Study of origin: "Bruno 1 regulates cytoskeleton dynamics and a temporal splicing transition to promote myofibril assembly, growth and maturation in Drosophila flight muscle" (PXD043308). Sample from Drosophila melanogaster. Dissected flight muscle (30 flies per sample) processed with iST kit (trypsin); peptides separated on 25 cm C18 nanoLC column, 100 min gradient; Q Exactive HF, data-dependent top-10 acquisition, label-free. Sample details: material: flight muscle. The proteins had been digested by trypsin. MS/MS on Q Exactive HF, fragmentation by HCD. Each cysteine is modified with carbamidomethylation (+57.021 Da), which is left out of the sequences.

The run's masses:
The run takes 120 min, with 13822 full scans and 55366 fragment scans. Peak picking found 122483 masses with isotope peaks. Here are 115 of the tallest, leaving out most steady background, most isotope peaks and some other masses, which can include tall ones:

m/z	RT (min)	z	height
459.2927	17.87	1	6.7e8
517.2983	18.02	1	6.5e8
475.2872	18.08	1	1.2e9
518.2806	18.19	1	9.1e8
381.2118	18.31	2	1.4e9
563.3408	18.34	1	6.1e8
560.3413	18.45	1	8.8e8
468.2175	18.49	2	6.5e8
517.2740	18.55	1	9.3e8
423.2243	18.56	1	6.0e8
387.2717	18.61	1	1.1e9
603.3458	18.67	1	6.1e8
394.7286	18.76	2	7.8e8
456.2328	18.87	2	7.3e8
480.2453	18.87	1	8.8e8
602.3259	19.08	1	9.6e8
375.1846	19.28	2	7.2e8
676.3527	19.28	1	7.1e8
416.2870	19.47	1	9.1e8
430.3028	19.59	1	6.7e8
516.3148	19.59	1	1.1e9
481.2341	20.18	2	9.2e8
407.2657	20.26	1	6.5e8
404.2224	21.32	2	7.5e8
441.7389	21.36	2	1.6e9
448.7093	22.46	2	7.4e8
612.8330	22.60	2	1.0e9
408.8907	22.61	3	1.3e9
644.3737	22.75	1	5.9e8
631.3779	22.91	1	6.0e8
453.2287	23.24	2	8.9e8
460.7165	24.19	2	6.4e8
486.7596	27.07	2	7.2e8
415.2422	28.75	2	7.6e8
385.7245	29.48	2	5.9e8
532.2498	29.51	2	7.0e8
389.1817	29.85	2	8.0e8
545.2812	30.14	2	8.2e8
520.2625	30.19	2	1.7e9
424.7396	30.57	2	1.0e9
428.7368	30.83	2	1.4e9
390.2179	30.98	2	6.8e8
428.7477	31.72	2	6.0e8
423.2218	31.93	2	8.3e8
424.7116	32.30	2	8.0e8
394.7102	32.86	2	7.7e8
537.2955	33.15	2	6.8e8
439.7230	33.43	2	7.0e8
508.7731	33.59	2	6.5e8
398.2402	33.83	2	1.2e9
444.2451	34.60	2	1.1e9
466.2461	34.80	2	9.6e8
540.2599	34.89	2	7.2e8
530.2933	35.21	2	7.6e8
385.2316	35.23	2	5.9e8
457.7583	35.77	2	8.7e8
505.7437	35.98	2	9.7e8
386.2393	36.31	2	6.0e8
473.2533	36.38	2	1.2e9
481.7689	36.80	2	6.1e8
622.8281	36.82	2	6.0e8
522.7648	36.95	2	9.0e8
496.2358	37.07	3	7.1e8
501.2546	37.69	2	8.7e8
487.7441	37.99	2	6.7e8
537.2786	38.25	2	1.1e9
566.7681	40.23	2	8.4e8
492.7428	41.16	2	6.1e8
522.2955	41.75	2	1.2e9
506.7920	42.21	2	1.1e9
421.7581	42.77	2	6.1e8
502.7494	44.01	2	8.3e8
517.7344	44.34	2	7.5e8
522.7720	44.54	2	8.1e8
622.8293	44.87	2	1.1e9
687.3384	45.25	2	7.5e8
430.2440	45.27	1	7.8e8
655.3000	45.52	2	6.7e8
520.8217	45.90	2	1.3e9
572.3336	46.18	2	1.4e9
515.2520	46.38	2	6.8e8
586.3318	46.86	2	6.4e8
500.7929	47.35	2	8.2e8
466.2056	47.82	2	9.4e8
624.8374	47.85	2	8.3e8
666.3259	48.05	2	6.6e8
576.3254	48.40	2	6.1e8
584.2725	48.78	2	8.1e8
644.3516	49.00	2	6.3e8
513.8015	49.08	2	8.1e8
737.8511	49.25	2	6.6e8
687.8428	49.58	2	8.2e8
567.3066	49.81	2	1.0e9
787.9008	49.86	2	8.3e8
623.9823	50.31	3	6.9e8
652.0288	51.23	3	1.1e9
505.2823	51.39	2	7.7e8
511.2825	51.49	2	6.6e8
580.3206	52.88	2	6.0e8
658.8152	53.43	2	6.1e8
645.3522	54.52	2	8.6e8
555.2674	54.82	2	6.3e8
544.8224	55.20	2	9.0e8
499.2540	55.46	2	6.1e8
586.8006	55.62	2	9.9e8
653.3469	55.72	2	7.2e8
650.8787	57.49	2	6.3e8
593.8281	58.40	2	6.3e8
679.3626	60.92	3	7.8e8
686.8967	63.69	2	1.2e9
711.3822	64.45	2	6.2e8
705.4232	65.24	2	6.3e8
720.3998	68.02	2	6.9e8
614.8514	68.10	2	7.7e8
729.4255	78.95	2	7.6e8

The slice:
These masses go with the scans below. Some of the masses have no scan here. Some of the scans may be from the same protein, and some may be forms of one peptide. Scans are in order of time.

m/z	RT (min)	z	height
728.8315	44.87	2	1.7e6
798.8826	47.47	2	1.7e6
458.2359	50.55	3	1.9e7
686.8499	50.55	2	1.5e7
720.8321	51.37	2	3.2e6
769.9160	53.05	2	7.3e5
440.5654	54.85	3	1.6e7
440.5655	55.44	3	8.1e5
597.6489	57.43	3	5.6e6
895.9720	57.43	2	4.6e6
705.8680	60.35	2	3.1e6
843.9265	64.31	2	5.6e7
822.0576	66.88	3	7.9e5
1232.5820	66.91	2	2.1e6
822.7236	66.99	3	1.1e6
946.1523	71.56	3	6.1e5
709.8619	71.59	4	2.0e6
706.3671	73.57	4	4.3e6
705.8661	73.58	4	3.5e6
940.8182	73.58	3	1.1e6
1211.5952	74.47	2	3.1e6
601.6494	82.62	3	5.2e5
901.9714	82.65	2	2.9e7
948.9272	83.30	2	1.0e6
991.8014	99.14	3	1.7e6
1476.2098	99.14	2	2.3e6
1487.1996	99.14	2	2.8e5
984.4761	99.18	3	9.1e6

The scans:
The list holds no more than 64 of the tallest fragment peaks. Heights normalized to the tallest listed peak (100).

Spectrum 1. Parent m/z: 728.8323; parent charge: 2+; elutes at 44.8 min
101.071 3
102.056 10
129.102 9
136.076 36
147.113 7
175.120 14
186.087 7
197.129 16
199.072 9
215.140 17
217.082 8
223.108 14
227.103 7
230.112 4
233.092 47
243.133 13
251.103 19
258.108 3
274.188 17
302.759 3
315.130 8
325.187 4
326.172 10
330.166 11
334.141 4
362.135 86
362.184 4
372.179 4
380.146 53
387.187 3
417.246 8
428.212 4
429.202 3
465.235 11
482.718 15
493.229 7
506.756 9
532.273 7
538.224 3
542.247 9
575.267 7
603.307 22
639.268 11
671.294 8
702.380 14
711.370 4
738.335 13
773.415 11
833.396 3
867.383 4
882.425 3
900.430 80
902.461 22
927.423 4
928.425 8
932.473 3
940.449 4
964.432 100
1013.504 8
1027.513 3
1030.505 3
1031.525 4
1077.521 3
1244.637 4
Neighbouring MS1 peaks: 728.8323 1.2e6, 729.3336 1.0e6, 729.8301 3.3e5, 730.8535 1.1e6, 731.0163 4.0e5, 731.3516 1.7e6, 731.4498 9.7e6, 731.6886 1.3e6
Assignment: YSEIPEVTDEM[+15.9949]K
Estimated confidence: secure, 99%
Fragment assignments:
* 102.056 = E immonium
* 129.102 = y1-H2O
* 136.076 = Y immonium
* 147.113 = y1
* 199.072 = SE-H2O internal
* 215.140 = EI-CO internal
* 217.082 = SE internal
* 223.108 = a2
* 227.103 = PE internal
* 233.092 = b2-H2O
* 243.133 = EI internal
* 251.103 = b2
* 326.172 = PEV internal
* 330.166 = SEI internal
* 362.135 = b3-H2O
* 380.146 = b3
* 465.235 = a4
* 482.718 = y8^2+
* 493.229 = b4
* 538.224 = y4
* 542.247 = PEVTD internal
* 575.267 = y5-CH4SO
* 639.268 = y5
* 671.294 = PEVTDE internal
* 738.335 = y6
* 867.383 = y7
* 900.430 = y8-CH4SO
* 964.432 = y8
* 1077.521 = y9

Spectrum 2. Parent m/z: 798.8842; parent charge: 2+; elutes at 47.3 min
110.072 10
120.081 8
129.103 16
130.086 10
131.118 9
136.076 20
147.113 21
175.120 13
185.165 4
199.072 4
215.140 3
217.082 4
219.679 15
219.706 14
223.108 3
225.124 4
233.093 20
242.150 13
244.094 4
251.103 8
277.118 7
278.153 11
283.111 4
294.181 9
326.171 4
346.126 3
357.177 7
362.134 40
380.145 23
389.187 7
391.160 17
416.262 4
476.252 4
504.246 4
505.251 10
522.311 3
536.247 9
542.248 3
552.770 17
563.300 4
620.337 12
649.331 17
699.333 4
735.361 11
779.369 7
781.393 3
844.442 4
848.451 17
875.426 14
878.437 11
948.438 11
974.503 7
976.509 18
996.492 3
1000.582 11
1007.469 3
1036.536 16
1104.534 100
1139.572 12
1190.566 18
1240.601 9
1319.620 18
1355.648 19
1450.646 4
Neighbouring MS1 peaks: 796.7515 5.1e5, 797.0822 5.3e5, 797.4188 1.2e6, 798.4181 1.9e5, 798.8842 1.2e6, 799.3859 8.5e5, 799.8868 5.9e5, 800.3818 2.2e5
Assignment: unknown

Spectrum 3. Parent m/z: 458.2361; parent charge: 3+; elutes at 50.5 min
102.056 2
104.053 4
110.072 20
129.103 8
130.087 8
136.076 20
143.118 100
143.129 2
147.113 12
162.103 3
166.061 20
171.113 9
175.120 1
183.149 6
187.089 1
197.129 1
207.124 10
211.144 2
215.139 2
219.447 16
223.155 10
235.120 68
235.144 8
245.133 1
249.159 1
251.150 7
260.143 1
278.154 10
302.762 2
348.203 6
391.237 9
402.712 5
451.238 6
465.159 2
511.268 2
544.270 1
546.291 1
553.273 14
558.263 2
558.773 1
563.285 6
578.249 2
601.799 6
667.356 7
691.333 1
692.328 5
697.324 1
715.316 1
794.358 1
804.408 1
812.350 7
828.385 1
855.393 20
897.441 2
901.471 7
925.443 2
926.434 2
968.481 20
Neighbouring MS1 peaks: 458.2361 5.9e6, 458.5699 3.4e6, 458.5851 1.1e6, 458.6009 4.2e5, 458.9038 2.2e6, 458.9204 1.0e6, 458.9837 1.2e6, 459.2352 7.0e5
Assignment: GIPHIYEGDLMK
Estimated confidence: secure, 99%
Fragment assignments:
* 102.056 = E immonium
* 104.053 = M immonium
* 110.072 = H immonium
* 129.103 = y1-H2O
* 130.087 = y1-NH3
* 136.076 = Y immonium
* 143.118 = a2
* 147.113 = y1
* 171.113 = b2
* 183.149 = IP-CO internal
* 207.124 = PH-CO internal
* 211.144 = IP internal
* 223.155 = HI-CO internal
* 235.120 = PH internal
* 245.133 = LM internal
* 251.150 = HI internal
* 260.143 = y2-H2O
* 278.154 = y2
* 348.203 = IPH internal
* 391.237 = y3
* 465.159 = YEGD internal
* 511.268 = PHIY internal
* 544.270 = y9-H2O^2+
* 553.273 = y9^2+
* 563.285 = y5
* 601.799 = y10^2+
* 692.328 = y6
* 855.393 = y7
* 968.481 = y8

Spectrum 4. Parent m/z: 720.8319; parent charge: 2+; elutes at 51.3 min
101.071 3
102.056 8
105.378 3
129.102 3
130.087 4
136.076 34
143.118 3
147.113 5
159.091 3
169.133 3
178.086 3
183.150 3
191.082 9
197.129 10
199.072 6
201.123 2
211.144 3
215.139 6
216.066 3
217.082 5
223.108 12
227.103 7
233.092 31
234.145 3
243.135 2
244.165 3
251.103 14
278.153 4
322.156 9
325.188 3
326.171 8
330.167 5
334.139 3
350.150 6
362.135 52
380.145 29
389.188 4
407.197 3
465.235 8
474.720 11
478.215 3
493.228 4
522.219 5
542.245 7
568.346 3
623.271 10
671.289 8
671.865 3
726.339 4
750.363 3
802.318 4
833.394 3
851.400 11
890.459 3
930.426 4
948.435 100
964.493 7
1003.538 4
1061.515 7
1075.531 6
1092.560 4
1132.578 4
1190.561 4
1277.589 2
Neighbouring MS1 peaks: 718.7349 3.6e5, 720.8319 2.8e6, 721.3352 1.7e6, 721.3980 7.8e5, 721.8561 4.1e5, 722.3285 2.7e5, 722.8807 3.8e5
Relative to scan 1, the neutral mass is about 16.00 Da lighter. Shared peaks include that scan's b2, b3, b4 and y1. Shifted by that mass, divided by the ion's charge: scan 1's y4 to 522.219, y5 to 623.271, y8 to 948.435, y8^2+ to 474.720, y9 to 1061.515.
Assignment: YSEIPEVTDEMK
Estimated confidence: secure, 99%
Fragment assignments:
* 102.056 = E immonium
* 129.102 = y1-H2O
* 130.087 = y1-NH3
* 136.076 = Y immonium
* 147.113 = y1
* 183.150 = IP-CO internal
* 199.072 = SE-H2O internal
* 201.123 = VT internal
* 211.144 = IP internal
* 215.139 = EI-CO internal
* 217.082 = SE internal
* 223.108 = a2
* 227.103 = PE internal
* 233.092 = b2-H2O
* 243.135 = EI internal
* 251.103 = b2
* 278.153 = y2
* 326.171 = PEV internal
* 330.167 = SEI internal
* 362.135 = b3-H2O
* 380.145 = b3
* 389.188 = y3-H2O
* 407.197 = y3
* 465.235 = a4
* 474.720 = y8^2+
* 493.228 = b4
* 522.219 = y4
* 542.245 = PEVTD internal
* 623.271 = y5
* 671.289 = PEVTDE internal
* 930.426 = y8-H2O
* 948.435 = y8
* 1061.515 = y9
* 1190.561 = y10
* 1277.589 = y11

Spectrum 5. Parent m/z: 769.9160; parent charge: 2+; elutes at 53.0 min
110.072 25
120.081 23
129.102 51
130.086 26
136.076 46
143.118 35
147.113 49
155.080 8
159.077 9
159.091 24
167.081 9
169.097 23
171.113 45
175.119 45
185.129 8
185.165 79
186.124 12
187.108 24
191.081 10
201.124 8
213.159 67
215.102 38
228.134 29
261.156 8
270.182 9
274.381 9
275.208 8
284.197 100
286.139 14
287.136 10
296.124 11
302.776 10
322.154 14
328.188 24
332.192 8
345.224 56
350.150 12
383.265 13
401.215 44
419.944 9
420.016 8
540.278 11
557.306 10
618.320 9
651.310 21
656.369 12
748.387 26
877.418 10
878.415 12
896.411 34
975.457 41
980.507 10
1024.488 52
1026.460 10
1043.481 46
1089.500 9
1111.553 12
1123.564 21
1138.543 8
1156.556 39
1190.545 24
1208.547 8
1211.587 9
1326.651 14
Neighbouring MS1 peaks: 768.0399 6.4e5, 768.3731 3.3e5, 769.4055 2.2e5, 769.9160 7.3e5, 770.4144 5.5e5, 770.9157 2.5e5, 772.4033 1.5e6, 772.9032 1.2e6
Assignment: VIAVLFYDNNDKK
Estimated confidence: secure, 99%
Fragment assignments:
* 120.081 = F immonium
* 129.102 = y1-H2O
* 130.086 = y1-NH3
* 136.076 = Y immonium
* 147.113 = y1
* 185.165 = a2
* 213.159 = b2
* 275.208 = y2
* 284.197 = b3
* 383.265 = b4
* 618.320 = y5
* 896.411 = y7
* 1026.460 = y8-NH3
* 1043.481 = y8
* 1138.543 = y9-H2O
* 1156.556 = y9

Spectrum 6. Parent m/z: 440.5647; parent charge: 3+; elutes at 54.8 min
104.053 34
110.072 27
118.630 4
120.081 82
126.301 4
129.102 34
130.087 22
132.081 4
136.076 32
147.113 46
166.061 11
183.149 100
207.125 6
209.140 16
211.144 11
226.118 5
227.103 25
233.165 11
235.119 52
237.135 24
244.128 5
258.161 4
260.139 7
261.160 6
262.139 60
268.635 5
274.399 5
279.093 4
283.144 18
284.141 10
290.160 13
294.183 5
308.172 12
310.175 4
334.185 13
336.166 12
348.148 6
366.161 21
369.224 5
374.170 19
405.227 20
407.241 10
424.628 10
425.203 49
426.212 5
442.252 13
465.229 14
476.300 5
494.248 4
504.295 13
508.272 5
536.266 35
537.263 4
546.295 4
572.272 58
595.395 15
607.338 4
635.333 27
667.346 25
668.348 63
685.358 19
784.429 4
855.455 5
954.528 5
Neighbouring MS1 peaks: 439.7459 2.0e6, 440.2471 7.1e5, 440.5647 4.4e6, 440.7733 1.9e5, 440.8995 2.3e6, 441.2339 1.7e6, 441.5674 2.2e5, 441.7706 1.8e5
Assignment: MPHVAVLFYDK
Estimated confidence: secure, 99%
Fragment assignments:
* 104.053 = M immonium
* 110.072 = H immonium
* 120.081 = F immonium
* 129.102 = y1-H2O
* 130.087 = y1-NH3
* 136.076 = Y immonium
* 147.113 = y1
* 207.125 = PH-CO internal
* 209.140 = HV-CO internal
* 233.165 = LF-CO internal
* 235.119 = PH internal
* 237.135 = HV internal
* 244.128 = y2-H2O
* 261.160 = LF internal
* 262.139 = y2
* 268.635 = b5^2+
* 308.172 = HVA internal
* 334.185 = PHV internal
* 348.148 = b3-H2O
* 366.161 = b3
* 405.227 = PHVA internal
* 407.241 = HVAV internal
* 425.203 = y3
* 465.229 = b4
* 504.295 = PHVAV internal
* 508.272 = a5
* 536.266 = b5
* 546.295 = y9^2+
* 572.272 = y4
* 607.338 = a6
* 635.333 = b6
* 667.346 = y5-H2O
* 685.358 = y5
* 784.429 = y6
* 855.455 = y7
* 954.528 = y8

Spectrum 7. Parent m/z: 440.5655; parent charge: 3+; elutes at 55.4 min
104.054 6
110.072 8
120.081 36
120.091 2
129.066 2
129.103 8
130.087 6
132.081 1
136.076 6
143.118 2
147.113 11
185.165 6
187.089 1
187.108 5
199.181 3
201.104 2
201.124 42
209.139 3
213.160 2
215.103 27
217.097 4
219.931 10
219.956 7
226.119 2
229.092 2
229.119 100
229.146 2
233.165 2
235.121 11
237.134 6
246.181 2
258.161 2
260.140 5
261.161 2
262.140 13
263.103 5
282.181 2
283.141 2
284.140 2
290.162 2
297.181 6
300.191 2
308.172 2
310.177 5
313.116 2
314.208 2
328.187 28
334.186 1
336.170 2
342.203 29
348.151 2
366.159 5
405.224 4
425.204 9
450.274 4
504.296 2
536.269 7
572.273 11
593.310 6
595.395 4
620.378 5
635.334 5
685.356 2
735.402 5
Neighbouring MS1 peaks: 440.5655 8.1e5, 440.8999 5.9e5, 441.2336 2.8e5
The same precursor as scan 6. Shared peaks include that scan's b3, b5, b6, y1, y2, y3, y4 and y5.
Assignment: MPHVAVLFYDK
Estimated confidence: secure, 99%
Fragment assignments:
* 104.054 = M immonium
* 110.072 = H immonium
* 120.081 = F immonium
* 129.103 = y1-H2O
* 130.087 = y1-NH3
* 136.076 = Y immonium
* 147.113 = y1
* 201.104 = a2
* 262.140 = y2
* 308.172 = HVA internal
* 334.186 = PHV internal
* 348.151 = b3-H2O
* 366.159 = b3
* 405.224 = PHVA internal
* 425.204 = y3
* 504.296 = PHVAV internal
* 536.269 = b5
* 572.273 = y4
* 635.334 = b6
* 685.356 = y5

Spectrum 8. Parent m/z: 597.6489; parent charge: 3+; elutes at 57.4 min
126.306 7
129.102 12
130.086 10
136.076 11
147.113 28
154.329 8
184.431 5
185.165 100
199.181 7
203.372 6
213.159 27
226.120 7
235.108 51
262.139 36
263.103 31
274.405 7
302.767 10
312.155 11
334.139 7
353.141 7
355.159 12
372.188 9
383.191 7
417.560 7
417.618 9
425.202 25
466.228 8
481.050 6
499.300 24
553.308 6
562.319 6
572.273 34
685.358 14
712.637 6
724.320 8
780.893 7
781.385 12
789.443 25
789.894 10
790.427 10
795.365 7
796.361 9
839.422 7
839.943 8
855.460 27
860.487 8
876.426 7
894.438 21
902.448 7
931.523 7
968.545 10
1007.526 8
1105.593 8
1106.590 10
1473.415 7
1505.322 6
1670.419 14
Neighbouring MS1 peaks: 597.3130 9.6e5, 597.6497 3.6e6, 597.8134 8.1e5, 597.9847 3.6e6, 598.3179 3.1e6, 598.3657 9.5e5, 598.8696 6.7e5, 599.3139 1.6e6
Assignment: LVENTEHLAVIFYDK
Estimated confidence: secure, 99%
Fragment assignments:
* 129.102 = y1-H2O
* 130.086 = y1-NH3
* 136.076 = Y immonium
* 147.113 = y1
* 185.165 = a2
* 213.159 = b2
* 262.139 = y2
* 425.202 = y3
* 553.308 = y9^2+
* 572.273 = y4
* 685.358 = y5
* 780.893 = y13-H2O^2+
* 781.385 = y13-NH3^2+
* 789.894 = y13^2+
* 839.422 = y14^2+
* 855.460 = y7
* 968.545 = y8
* 1007.526 = b9
* 1105.593 = y9
* 1106.590 = b10
Likely interfering peptide: DFAAGGISAAVSK [z=2] - b2 263.103, b3 334.139, y6 562.319, y9 789.443, y10 860.487, y11 931.523

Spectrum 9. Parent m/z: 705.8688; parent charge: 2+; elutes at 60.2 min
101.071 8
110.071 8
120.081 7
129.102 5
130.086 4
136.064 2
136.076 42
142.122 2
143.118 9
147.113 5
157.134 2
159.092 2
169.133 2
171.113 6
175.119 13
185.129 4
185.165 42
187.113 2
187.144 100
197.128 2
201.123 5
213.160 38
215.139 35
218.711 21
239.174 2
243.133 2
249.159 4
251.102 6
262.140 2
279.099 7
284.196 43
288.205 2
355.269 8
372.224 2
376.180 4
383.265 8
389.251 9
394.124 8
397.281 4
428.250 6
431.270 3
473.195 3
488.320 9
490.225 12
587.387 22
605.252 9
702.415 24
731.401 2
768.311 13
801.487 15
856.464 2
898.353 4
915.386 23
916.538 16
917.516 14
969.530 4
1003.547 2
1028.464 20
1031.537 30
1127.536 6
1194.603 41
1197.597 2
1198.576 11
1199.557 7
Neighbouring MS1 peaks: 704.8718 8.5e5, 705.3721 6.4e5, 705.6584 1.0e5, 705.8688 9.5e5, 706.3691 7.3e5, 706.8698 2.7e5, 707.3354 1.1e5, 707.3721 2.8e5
Relative to scan 5, this peptide measures about 128.09 Da lighter. Recurring here: scan 5's b2, b3, b4 and y1. Shifted by that mass: that scan's y5 to 490.225 (y4 here), y7 to 768.311 (y6 here), y8 to 915.386 (y7 here), y9 to 1028.464 (y8 here).
Assignment: VIAVLFYDNNDK
Estimated confidence: secure, 99%
Fragment assignments:
* 120.081 = F immonium
* 129.102 = y1-H2O
* 130.086 = y1-NH3
* 136.076 = Y immonium
* 147.113 = y1
* 185.165 = a2
* 213.160 = b2
* 262.140 = y2
* 284.196 = b3
* 355.269 = a4
* 376.180 = y3
* 383.265 = b4
* 397.281 = IAVL internal
* 473.195 = y4-NH3
* 490.225 = y4
* 605.252 = y5
* 768.311 = y6
* 898.353 = y7-NH3
* 915.386 = y7
* 1028.464 = y8
* 1127.536 = y9
* 1198.576 = y10
Likely interfering peptide: TLYDDVDVVTIR [z=2] - y1 175.119, b2 215.139, y2 288.205, y3 389.251, y4 488.320, y5 587.387, y6 702.415, y7 801.487, y9 1031.537, y10 1194.603

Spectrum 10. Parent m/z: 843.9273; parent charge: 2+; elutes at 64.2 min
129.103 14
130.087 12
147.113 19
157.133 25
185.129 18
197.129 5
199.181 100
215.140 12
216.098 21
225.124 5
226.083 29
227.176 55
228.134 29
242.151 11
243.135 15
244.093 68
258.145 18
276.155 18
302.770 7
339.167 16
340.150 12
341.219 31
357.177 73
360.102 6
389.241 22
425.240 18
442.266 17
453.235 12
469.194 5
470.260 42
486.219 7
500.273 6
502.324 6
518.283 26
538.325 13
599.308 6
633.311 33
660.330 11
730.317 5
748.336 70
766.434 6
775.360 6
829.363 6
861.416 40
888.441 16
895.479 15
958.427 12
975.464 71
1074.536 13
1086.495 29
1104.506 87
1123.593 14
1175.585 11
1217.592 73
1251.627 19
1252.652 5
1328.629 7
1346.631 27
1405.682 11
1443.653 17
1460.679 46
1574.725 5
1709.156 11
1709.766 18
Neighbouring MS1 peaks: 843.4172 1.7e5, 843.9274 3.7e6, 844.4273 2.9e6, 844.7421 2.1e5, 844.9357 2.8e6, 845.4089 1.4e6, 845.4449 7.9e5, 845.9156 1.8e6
Assignment: ILNELENIDDELEK
Estimated confidence: secure, 99%
Fragment assignments:
* 129.103 = y1-H2O
* 130.087 = y1-NH3
* 147.113 = y1
* 199.181 = a2
* 215.140 = EL-CO internal
* 216.098 = NE-CO internal
* 225.124 = EL-H2O internal
* 226.083 = NE-H2O internal
* 227.176 = b2
* 228.134 = LN internal
* 243.135 = EL internal
* 244.093 = NE internal
* 258.145 = y2-H2O
* 276.155 = y2
* 339.167 = LNE-H2O internal
* 341.219 = b3
* 357.177 = LNE internal
* 360.102 = DDE internal
* 389.241 = y3
* 442.266 = a4
* 453.235 = b4-NH3
* 470.260 = b4
* 486.219 = NELE internal
* 500.273 = y4-H2O
* 518.283 = y4
* 633.311 = y5
* 748.336 = y6
* 861.416 = y7
* 975.464 = y8
* 1086.495 = y9-H2O
* 1104.506 = y9
* 1217.592 = y10
* 1328.629 = y11-H2O
* 1346.631 = y11
* 1443.653 = y12-NH3
* 1460.679 = y12

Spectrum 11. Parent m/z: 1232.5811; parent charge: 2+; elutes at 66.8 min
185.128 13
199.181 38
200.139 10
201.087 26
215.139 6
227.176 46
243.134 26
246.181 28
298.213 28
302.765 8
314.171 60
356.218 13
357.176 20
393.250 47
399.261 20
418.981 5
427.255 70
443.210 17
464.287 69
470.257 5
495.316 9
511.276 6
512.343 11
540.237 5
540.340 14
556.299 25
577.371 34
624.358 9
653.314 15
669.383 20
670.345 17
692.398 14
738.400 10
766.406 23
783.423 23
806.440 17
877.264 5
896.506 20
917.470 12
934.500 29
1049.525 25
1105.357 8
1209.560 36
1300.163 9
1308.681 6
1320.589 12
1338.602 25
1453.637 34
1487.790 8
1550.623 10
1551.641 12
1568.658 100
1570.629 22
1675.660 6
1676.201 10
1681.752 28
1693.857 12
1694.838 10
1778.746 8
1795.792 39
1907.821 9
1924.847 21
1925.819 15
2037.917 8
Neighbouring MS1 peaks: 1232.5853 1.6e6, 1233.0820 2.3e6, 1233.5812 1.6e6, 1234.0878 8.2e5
Assignment: ILAELENIDDECDQNDIAFVK
Estimated confidence: secure, 99%
Fragment assignments:
* 185.128 = LA internal
* 199.181 = a2
* 201.087 = AE internal
* 215.139 = EL-CO internal
* 227.176 = b2
* 243.134 = EL internal
* 246.181 = y2
* 298.213 = b3
* 314.171 = LAE internal
* 357.176 = LEN internal
* 393.250 = y3
* 399.261 = a4
* 427.255 = b4
* 464.287 = y4
* 512.343 = a5
* 540.340 = b5
* 577.371 = y5
* 669.383 = b6
* 692.398 = y6
* 766.406 = b7-NH3
* 783.423 = b7
* 806.440 = y7
* 896.506 = b8
* 917.470 = y8-NH3
* 934.500 = y8
* 1049.525 = y9
* 1209.560 = y10
* 1320.589 = y11-H2O
* 1338.602 = y11
* 1453.637 = y12
* 1551.641 = y13-NH3
* 1568.658 = y13
* 1681.752 = y14
* 1778.746 = y15-NH3
* 1795.792 = y15
* 2037.917 = y17

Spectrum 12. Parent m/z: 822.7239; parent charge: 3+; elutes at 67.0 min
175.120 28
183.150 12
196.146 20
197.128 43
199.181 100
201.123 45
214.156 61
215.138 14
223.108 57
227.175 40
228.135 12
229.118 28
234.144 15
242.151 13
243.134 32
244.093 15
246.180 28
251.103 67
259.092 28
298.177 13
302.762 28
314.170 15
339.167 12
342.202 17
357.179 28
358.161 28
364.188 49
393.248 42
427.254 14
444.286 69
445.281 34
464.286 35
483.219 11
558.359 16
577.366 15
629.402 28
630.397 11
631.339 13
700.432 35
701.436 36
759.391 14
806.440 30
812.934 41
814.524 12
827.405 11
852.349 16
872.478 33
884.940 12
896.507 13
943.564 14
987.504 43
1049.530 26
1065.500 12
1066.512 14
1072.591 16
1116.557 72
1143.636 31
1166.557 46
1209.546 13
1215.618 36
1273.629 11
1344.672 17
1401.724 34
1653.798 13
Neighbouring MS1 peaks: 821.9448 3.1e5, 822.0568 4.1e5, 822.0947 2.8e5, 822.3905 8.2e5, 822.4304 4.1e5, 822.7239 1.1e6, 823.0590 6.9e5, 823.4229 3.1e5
Assignment: ILAELENIDDECDQNDIAFVK at M+2
Estimated confidence: secure, 98%
Fragment assignments:
* 197.128 = y3^2+
* 199.181 = a2
* 227.175 = b2
* 246.180 = y2
* 314.170 = LAE internal
* 339.167 = LEN-H2O internal
* 357.179 = LEN internal
* 393.248 = y3
* 427.254 = b4
* 464.286 = y4
* 577.366 = y5
* 806.440 = y7
* 896.507 = b8
* 1049.530 = y9
* 1209.546 = y10

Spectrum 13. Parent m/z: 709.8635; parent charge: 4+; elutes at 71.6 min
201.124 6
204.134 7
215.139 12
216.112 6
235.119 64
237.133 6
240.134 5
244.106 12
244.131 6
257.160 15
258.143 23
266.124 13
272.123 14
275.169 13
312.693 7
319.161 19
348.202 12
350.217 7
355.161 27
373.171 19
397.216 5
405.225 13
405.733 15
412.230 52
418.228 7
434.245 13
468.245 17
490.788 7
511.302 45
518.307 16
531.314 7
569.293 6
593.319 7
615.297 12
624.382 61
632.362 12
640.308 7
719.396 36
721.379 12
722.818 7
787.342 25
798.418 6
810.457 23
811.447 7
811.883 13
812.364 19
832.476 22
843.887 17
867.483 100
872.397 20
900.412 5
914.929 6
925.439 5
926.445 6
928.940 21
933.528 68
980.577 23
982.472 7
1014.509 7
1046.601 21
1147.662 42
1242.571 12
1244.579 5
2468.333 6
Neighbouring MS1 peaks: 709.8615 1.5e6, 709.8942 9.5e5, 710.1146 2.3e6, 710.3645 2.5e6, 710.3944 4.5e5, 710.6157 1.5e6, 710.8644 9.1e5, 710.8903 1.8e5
Assignment: GIPHIYEGDLM[+15.9949]KEDELLGWLVHQK
Estimated confidence: secure, 99%
Fragment assignments:
* 216.112 = GW-CO internal
* 235.119 = PH internal
* 237.133 = VH internal
* 244.106 = GW internal
* 257.160 = y2-H2O
* 258.143 = y2-NH3
* 266.124 = HQ internal
* 275.169 = y2
* 312.693 = y5^2+
* 348.202 = IPH internal
* 350.217 = LVH internal
* 397.216 = y6-NH3^2+
* 405.225 = b4
* 405.733 = y6^2+
* 412.230 = y3
* 434.245 = y7^2+
* 490.788 = y8^2+
* 511.302 = y4
* 518.307 = b5
* 624.382 = y5
* 640.308 = PHIYE internal
* 810.457 = y6
* 867.483 = y7
* 872.397 = b15^2+
* 928.940 = b16^2+
* 980.577 = y8
* 982.472 = b9
* 1242.571 = b11
Likely interfering peptide: DGVTLTLSTLVDGK [z=2] - y2 204.134, b3 272.123, y3 319.161, b4 373.171, y4 418.228, y5 531.314, y6 632.362, y7 719.396, y8 832.476, y9 933.528, y10 1046.601, y11 1147.662

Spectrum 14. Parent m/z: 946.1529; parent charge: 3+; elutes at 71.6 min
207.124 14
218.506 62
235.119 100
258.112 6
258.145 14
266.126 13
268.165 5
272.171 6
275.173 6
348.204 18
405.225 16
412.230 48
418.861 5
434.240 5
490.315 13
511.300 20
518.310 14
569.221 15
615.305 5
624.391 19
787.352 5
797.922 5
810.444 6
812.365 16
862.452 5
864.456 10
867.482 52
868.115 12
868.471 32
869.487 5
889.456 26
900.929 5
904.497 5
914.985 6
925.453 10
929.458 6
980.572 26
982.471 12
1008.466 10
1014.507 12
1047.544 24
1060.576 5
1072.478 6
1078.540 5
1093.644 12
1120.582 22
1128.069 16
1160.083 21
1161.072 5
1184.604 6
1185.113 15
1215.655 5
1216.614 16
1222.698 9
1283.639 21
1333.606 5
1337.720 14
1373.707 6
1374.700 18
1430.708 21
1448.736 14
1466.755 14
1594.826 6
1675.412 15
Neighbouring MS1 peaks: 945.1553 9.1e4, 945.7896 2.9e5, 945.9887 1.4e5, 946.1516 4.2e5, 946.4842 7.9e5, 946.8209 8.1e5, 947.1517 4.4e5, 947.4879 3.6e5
The same neutral mass as scan 13, in a different charge state and at about the same time. Shared peaks include that scan's b9, y2, y3, y4, y5, y7, y7^2+ and y8.
Assignment: GIPHIYEGDLM[+15.9949]KEDELLGWLVHQK
Estimated confidence: secure, 99%
Fragment assignments:
* 258.145 = y2-NH3
* 268.165 = b3
* 275.173 = y2
* 348.204 = IPH internal
* 405.225 = b4
* 412.230 = y3
* 434.240 = y7^2+
* 490.315 = a5
* 511.300 = y4
* 518.310 = b5
* 624.391 = y5
* 797.922 = y13^2+
* 862.452 = y14-H2O^2+
* 867.482 = y7
* 889.456 = y22^3+
* 980.572 = y8
* 982.471 = b9
* 1078.540 = y18^2+
* 1093.644 = y9
* 1128.069 = y19-CH4SO^2+
* 1160.083 = y19^2+
* 1216.614 = y20^2+
* 1222.698 = y10
* 1337.720 = y11
* 1448.736 = y12-H2O
* 1466.755 = y12

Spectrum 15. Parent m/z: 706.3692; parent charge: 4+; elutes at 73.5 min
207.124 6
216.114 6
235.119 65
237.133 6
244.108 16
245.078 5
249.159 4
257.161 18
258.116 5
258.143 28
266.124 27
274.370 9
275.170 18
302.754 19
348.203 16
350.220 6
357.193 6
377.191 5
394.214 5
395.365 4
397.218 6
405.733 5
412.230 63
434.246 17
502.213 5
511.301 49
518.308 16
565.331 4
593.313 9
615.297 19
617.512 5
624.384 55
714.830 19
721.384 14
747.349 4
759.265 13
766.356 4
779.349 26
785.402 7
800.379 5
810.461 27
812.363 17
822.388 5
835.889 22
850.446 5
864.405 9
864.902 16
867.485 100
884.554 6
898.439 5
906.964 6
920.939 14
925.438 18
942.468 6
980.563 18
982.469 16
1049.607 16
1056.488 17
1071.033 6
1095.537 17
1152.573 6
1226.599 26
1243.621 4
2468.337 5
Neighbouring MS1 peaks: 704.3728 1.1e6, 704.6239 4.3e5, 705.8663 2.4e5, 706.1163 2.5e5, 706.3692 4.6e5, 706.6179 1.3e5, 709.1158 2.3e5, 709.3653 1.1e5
Assignment: GIPHIYEGDLMKEDELLGWLVHQK at M+2
Estimated confidence: secure, 99%
Fragment assignments:
* 207.124 = PH-CO internal
* 216.114 = GW-CO internal
* 235.119 = PH internal
* 237.133 = VH internal
* 244.108 = GW internal
* 245.078 = ED internal
* 257.161 = y2-H2O
* 258.143 = y2-NH3
* 266.124 = HQ internal
* 275.170 = y2
* 348.203 = IPH internal
* 350.220 = LVH internal
* 357.193 = LGW internal
* 397.218 = y6-NH3^2+
* 405.733 = y6^2+
* 412.230 = y3
* 434.246 = y7^2+
* 502.213 = KEDE internal
* 511.301 = y4
* 518.308 = b5
* 624.384 = y5
* 810.461 = y6
* 850.446 = y7-NH3
* 864.405 = b15^2+
* 864.902 = b15^2+ isotope
* 867.485 = y7
* 920.939 = b16^2+
* 980.563 = y8
* 982.469 = b9
* 1095.537 = b10
* 1226.599 = b11

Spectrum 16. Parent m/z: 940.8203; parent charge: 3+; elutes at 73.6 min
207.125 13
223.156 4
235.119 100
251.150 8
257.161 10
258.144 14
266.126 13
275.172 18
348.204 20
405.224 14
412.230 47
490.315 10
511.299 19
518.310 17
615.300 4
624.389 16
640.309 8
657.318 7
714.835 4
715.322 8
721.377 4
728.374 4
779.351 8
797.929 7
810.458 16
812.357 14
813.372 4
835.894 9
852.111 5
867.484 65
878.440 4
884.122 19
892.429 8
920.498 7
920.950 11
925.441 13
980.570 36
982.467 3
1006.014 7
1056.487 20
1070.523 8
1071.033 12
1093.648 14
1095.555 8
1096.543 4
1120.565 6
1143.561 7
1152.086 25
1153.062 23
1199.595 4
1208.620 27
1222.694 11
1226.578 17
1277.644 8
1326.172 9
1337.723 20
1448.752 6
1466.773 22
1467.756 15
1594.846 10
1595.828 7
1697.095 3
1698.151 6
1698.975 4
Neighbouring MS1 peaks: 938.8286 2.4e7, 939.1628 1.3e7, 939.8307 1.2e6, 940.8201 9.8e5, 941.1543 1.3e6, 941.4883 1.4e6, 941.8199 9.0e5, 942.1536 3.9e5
Relative to scan 13, this peptide measures about 15.99 Da lighter. Recurring here: that scan's b9, y2, y3, y4, y5, y6, y7 and y8. Shifted by that mass, divided by the ion's charge: that scan's b11 to 1226.578, b16^2+ to 920.950.
Assignment: GIPHIYEGDLMKEDELLGWLVHQK
Estimated confidence: secure, 99%
Fragment assignments:
* 207.125 = PH-CO internal
* 223.156 = HI-CO internal
* 235.119 = PH internal
* 251.150 = HI internal
* 257.161 = y2-H2O
* 258.144 = y2-NH3
* 266.126 = HQ internal
* 275.172 = y2
* 348.204 = IPH internal
* 405.224 = b4
* 412.230 = y3
* 490.315 = a5
* 511.299 = y4
* 518.310 = b5
* 624.389 = y5
* 640.309 = PHIYE internal
* 797.929 = y13^2+
* 810.458 = y6
* 867.484 = y7
* 884.122 = y22^3+
* 920.950 = b16^2+
* 980.570 = y8
* 982.467 = b9
* 1006.014 = b18^2+
* 1070.523 = y18^2+
* 1071.033 = y18^2+ isotope
* 1093.648 = y9
* 1095.555 = b10
* 1143.561 = y19-NH3^2+
* 1152.086 = y19^2+
* 1199.595 = y20-H2O^2+
* 1208.620 = y20^2+
* 1222.694 = y10
* 1226.578 = b11
* 1337.723 = y11
* 1448.752 = y12-H2O
* 1466.773 = y12
* 1594.846 = y13

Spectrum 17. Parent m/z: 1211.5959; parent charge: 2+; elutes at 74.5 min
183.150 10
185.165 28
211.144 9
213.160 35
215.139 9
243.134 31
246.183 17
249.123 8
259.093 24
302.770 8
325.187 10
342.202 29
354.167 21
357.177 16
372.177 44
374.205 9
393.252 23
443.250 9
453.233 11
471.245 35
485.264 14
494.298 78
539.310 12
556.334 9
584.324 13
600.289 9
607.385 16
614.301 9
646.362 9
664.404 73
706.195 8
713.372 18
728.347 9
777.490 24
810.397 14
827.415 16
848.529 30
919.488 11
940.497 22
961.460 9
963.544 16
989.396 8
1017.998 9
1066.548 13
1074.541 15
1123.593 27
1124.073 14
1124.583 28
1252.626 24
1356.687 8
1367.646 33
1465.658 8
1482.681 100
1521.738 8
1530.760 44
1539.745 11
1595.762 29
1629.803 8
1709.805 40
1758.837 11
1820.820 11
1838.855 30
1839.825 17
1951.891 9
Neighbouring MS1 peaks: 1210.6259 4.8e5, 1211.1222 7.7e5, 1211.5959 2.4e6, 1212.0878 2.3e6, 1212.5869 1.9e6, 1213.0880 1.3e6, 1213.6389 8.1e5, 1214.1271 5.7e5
Assignment: VLEELENIDDECDALGITFVK
Estimated confidence: probable, 90%
Fragment assignments:
* 185.165 = a2
* 213.160 = b2
* 215.139 = IT internal
* 243.134 = LE internal
* 246.183 = y2
* 249.123 = TF internal
* 259.093 = EE internal
* 342.202 = b3
* 354.167 = LEE-H2O internal
* 357.177 = LEN internal
* 372.177 = LEE internal
* 393.252 = y3
* 443.250 = a4
* 453.233 = b4-H2O
* 471.245 = b4
* 485.264 = LEEL internal
* 494.298 = y4
* 556.334 = a5
* 584.324 = b5
* 607.385 = y5
* 664.404 = y6
* 713.372 = b6
* 777.490 = y7
* 810.397 = b7-NH3
* 827.415 = b7
* 848.529 = y8
* 940.497 = b8
* 963.544 = y9
* 1123.593 = y10
* 1252.626 = y11
* 1367.646 = y12
* 1465.658 = y13-NH3
* 1482.681 = y13
* 1595.762 = y14
* 1709.805 = y15
* 1820.820 = y16-H2O
* 1838.855 = y16

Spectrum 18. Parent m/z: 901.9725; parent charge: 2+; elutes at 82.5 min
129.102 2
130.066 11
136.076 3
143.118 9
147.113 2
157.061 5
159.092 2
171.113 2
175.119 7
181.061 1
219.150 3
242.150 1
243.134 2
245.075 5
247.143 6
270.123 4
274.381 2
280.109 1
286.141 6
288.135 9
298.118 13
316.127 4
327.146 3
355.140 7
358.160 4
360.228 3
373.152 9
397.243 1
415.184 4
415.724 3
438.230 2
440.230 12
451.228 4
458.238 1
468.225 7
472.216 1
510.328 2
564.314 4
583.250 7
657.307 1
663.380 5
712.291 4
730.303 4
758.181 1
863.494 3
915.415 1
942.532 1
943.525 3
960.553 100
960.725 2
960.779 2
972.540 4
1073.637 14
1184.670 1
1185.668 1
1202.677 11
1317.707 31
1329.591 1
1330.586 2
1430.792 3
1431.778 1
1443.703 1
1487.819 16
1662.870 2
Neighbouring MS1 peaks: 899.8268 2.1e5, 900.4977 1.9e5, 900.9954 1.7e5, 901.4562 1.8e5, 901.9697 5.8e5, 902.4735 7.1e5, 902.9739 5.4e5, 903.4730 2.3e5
Assignment: EWGIDEIPSIVLFER
Estimated confidence: secure, 99%
Fragment assignments:
* 143.118 = GI-CO internal
* 159.092 = W immonium
* 171.113 = GI internal
* 175.119 = y1
* 243.134 = EI internal
* 245.075 = DE internal
* 286.141 = GID internal
* 288.135 = a2
* 298.118 = b2-H2O
* 316.127 = b2
* 355.140 = b3-H2O
* 358.160 = IDE internal
* 360.228 = VLF internal
* 373.152 = b3
* 397.243 = PSIV internal
* 415.184 = GIDE internal
* 451.228 = y3
* 468.225 = b4-H2O
* 472.216 = WGID internal
* 510.328 = PSIVL internal
* 564.314 = y4
* 583.250 = b5-H2O
* 663.380 = y5
* 712.291 = b6-H2O
* 730.303 = b6
* 863.494 = y7
* 942.532 = y8-H2O
* 943.525 = y8-NH3
* 960.553 = y8
* 1073.637 = y9
* 1184.670 = y10-H2O
* 1185.668 = y10-H2O isotope
* 1202.677 = y10
* 1317.707 = y11
* 1430.792 = y12
* 1487.819 = y13

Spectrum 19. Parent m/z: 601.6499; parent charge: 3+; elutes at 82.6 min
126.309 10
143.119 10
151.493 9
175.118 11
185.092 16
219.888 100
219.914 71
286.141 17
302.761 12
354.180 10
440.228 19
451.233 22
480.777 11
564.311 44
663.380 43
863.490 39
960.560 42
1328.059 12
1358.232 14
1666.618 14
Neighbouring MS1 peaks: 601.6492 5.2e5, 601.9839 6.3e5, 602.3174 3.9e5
Same neutral mass as scan 18, at another charge and at about the same time. Recurring here: scan 18's y1, y3, y4, y5, y7 and y8.
Assignment: EWGIDEIPSIVLFER
Estimated confidence: probable, 90%
Fragment assignments:
* 175.118 = y1
* 185.092 = PS internal
* 286.141 = GID internal
* 451.233 = y3
* 480.777 = y8^2+
* 564.311 = y4
* 663.380 = y5
* 863.490 = y7
* 960.560 = y8

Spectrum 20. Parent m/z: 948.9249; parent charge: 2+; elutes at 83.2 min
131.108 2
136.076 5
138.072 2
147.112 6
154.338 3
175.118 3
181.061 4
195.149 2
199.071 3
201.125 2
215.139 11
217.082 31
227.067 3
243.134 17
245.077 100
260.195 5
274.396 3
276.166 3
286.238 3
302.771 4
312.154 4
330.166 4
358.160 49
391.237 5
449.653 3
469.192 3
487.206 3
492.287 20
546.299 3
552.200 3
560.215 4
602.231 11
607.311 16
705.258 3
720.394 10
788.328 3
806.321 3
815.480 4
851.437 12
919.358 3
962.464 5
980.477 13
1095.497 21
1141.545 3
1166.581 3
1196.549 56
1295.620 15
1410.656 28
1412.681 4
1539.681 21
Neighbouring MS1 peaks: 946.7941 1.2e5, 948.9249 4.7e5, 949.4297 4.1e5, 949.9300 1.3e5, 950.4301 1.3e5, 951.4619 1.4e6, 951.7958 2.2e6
Assignment: DEIEDVTDEMLDTMIK
Estimated confidence: secure, 99%
Fragment assignments:
* 147.112 = y1
* 201.125 = VT internal
* 215.139 = EI-CO internal
* 217.082 = a2
* 227.067 = b2-H2O
* 243.134 = EI internal
* 245.077 = b2
* 260.195 = y2
* 330.166 = a3
* 358.160 = b3
* 391.237 = y3
* 469.192 = b4-H2O
* 487.206 = b4
* 492.287 = y4
* 602.231 = b5
* 607.311 = y5
* 720.394 = y6
* 851.437 = y7
* 962.464 = y8-H2O
* 980.477 = y8
* 1095.497 = y9
* 1196.549 = y10
* 1295.620 = y11
* 1410.656 = y12
* 1539.681 = y13

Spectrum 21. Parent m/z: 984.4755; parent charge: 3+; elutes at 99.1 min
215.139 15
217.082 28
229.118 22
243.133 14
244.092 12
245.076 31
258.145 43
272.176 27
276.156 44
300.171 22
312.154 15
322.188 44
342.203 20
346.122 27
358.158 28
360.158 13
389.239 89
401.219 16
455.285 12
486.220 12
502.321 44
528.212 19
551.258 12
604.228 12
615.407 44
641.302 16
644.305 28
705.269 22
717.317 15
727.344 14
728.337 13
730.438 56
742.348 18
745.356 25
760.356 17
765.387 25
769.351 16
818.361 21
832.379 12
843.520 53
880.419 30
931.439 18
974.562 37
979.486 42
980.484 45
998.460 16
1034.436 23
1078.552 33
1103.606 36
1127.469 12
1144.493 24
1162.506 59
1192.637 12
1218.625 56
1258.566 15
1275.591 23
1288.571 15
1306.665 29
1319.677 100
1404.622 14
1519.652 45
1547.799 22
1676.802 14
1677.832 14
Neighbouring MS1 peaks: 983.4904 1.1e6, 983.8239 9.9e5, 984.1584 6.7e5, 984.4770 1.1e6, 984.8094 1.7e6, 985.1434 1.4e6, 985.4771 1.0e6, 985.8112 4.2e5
Assignment: WLTDQTSSDQIEDITDEMLDLIIEK
Estimated confidence: secure, 99%
Fragment assignments:
* 215.139 = LT internal
* 217.082 = TD internal
* 229.118 = DI internal
* 243.133 = IE internal
* 244.092 = DQ internal
* 245.076 = ED internal
* 258.145 = y2-H2O
* 272.176 = a2
* 276.156 = y2
* 300.171 = b2
* 342.203 = LDL internal
* 346.122 = TDE internal
* 360.158 = MLD internal
* 389.239 = y3
* 401.219 = b3
* 455.285 = LDLI internal
* 486.220 = DQIE internal
* 502.321 = y4
* 615.407 = y5
* 644.305 = b5
* 727.344 = b6-H2O
* 728.337 = b6-NH3
* 730.438 = y6
* 745.356 = b6
* 765.387 = y13-H2O^2+
* 832.379 = b7
* 843.520 = y7
* 974.562 = y8
* 1034.436 = b9
* 1103.606 = y9
* 1144.493 = b10-H2O
* 1162.506 = b10
* 1218.625 = y10
* 1258.566 = b11-NH3
* 1275.591 = b11
* 1319.677 = y11
* 1404.622 = b12
* 1519.652 = b13
* 1547.799 = y13
Likely interfering peptide: TVGLCGATPWEDLQIDIVVDTINDFR [z=3] - y2 322.188, y4 551.258, y7 880.419, y8 979.486, y9 1078.552, y11 1306.665

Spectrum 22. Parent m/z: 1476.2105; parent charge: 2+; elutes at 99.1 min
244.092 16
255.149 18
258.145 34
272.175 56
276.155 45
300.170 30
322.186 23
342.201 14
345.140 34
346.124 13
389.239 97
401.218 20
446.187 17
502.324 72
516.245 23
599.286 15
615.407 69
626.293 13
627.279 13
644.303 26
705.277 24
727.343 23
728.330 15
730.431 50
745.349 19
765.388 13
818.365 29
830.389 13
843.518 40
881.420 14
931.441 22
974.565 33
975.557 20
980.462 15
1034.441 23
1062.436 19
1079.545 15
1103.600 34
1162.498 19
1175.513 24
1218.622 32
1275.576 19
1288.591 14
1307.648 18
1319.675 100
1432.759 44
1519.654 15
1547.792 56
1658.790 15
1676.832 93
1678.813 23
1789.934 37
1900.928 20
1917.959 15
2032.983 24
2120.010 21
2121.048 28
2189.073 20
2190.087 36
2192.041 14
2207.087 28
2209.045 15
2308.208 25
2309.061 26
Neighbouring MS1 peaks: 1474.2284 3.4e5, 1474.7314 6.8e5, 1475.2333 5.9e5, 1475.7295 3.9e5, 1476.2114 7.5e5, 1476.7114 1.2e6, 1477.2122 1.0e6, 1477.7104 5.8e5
The same neutral mass as scan 21, at another charge and at about the same time. The peaks in common include scan 21's y5, y6, y7, y8, y9, y10, y11 and y13.
Assignment: WLTDQTSSDQIEDITDEMLDLIIEK
Estimated confidence: secure, 99%
Fragment assignments:
* 244.092 = DQ internal
* 258.145 = y2-H2O
* 272.175 = a2
* 276.155 = y2
* 300.170 = b2
* 342.201 = LDL internal
* 345.140 = TDQ internal
* 346.124 = TDE internal
* 389.239 = y3
* 401.218 = b3
* 446.187 = TDQT internal
* 502.324 = y4
* 516.245 = b4
* 615.407 = y5
* 626.293 = b5-H2O
* 627.279 = b5-NH3
* 644.303 = b5
* 727.343 = b6-H2O
* 728.330 = b6-NH3
* 730.431 = y6
* 745.349 = b6
* 765.388 = y13-H2O^2+
* 843.518 = y7
* 974.565 = y8
* 1034.441 = b9
* 1103.600 = y9
* 1162.498 = b10
* 1218.622 = y10
* 1275.576 = b11
* 1319.675 = y11
* 1432.759 = y12
* 1519.654 = b13
* 1547.792 = y13
* 1676.832 = y14
* 1900.928 = y16-NH3
* 1917.959 = y16
* 2032.983 = y17

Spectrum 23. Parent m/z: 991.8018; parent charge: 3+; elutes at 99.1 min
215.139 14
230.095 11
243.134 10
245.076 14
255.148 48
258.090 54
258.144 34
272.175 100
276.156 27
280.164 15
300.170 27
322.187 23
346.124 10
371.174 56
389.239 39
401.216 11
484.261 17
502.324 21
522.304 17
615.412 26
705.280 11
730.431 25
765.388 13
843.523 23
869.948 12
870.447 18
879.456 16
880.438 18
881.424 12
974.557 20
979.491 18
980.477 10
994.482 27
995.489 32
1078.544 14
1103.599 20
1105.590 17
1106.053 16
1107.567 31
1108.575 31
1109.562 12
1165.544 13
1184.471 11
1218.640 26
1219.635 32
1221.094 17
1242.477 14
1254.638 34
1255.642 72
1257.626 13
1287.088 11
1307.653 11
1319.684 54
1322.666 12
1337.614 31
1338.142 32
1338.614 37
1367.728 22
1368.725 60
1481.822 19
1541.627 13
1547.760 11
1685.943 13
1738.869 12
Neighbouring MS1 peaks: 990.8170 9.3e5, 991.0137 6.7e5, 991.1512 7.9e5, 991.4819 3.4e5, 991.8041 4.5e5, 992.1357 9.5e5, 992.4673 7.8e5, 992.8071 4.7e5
Against scan 22, the neutral mass is about 21.98 Da heavier. Recurring here: that scan's y5, y6, y7, y8, y9, y10, y11 and y13. Moved by the same mass: scan 22's b10 to 1184.471, b13 to 1541.627.
Assignment: WLTDQTSSDQIEDITDEMLDLIIEK with a sodium ion in place of a proton (+21.982 Da) (unlocalised)
Estimated confidence: probable, 90%
Fragment assignments:
* 258.144 = y2-H2O
* 272.175 = a2
* 276.156 = y2
* 300.170 = b2
* 346.124 = TDE internal
* 389.239 = y3
* 401.216 = b3
* 502.324 = y4
* 615.412 = y5
* 730.431 = y6
* 765.388 = y13-H2O^2+
* 843.523 = y7
* 974.557 = y8
* 1103.599 = y9
* 1165.544 = y20^2+
* 1184.471 = b10
* 1218.640 = y10
* 1219.635 = y10 isotope
* 1287.088 = y22^2+
* 1319.684 = y11
* 1337.614 = y23^2+
* 1541.627 = b13
* 1547.760 = y13

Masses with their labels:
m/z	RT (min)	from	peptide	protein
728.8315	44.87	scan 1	YSEIPEVTDEM[+15.9949]K	hlk
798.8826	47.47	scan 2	not assigned	-
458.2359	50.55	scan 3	GIPHIYEGDLMK	hlk
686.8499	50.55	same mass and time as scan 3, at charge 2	GIPHIYEGDLMK	hlk
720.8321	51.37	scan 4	YSEIPEVTDEMK	hlk
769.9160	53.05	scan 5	VIAVLFYDNNDKK	hlk
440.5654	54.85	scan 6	MPHVAVLFYDK	hlk
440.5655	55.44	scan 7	MPHVAVLFYDK	hlk
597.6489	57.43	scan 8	LVENTEHLAVIFYDK	hlk
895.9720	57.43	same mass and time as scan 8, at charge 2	LVENTEHLAVIFYDK	hlk
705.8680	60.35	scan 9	VIAVLFYDNNDK	hlk
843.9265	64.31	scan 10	ILNELENIDDELEK	hlk
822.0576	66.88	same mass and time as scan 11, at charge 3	ILAELENIDDECDQNDIAFVK	hlk
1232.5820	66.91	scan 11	ILAELENIDDECDQNDIAFVK	hlk
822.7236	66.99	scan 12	ILAELENIDDECDQNDIAFVK at M+2	hlk
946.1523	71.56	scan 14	GIPHIYEGDLM[+15.9949]KEDELLGWLVHQK	hlk
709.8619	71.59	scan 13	GIPHIYEGDLM[+15.9949]KEDELLGWLVHQK	hlk
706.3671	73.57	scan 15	GIPHIYEGDLMKEDELLGWLVHQK at M+2	hlk
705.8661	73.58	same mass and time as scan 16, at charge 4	GIPHIYEGDLMKEDELLGWLVHQK	hlk
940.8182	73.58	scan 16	GIPHIYEGDLMKEDELLGWLVHQK	hlk
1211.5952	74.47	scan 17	VLEELENIDDECDALGITFVK	hlk
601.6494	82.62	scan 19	EWGIDEIPSIVLFER	hlk
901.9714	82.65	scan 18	EWGIDEIPSIVLFER	hlk
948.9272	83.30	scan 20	DEIEDVTDEMLDTMIK	hlk
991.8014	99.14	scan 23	WLTDQTSSDQIEDITDEMLDLIIEK + a sodium ion in place of a proton (+21.982 Da) (site open)	hlk
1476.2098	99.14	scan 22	WLTDQTSSDQIEDITDEMLDLIIEK	hlk
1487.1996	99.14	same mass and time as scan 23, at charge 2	WLTDQTSSDQIEDITDEMLDLIIEK, carrying a sodium ion in place of a proton (+21.982 Da) at an undetermined site	hlk
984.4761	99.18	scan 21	WLTDQTSSDQIEDITDEMLDLIIEK	hlk

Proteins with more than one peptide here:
- Scans 1, 3, 4, 5, 6, 7, 8, 9, 10, 11, 12, 13, 14, 15, 16, 17, 18, 19, 20, 21, 22 and 23: 13 peptides of Hulk, isoform K (hlk, Q0E9N2). These scans cover residues 369-384, 388-400, 404-424, 466-501, 509-529, 538-576, 578-589, 592-606 and 614-627 of its 1746 residues.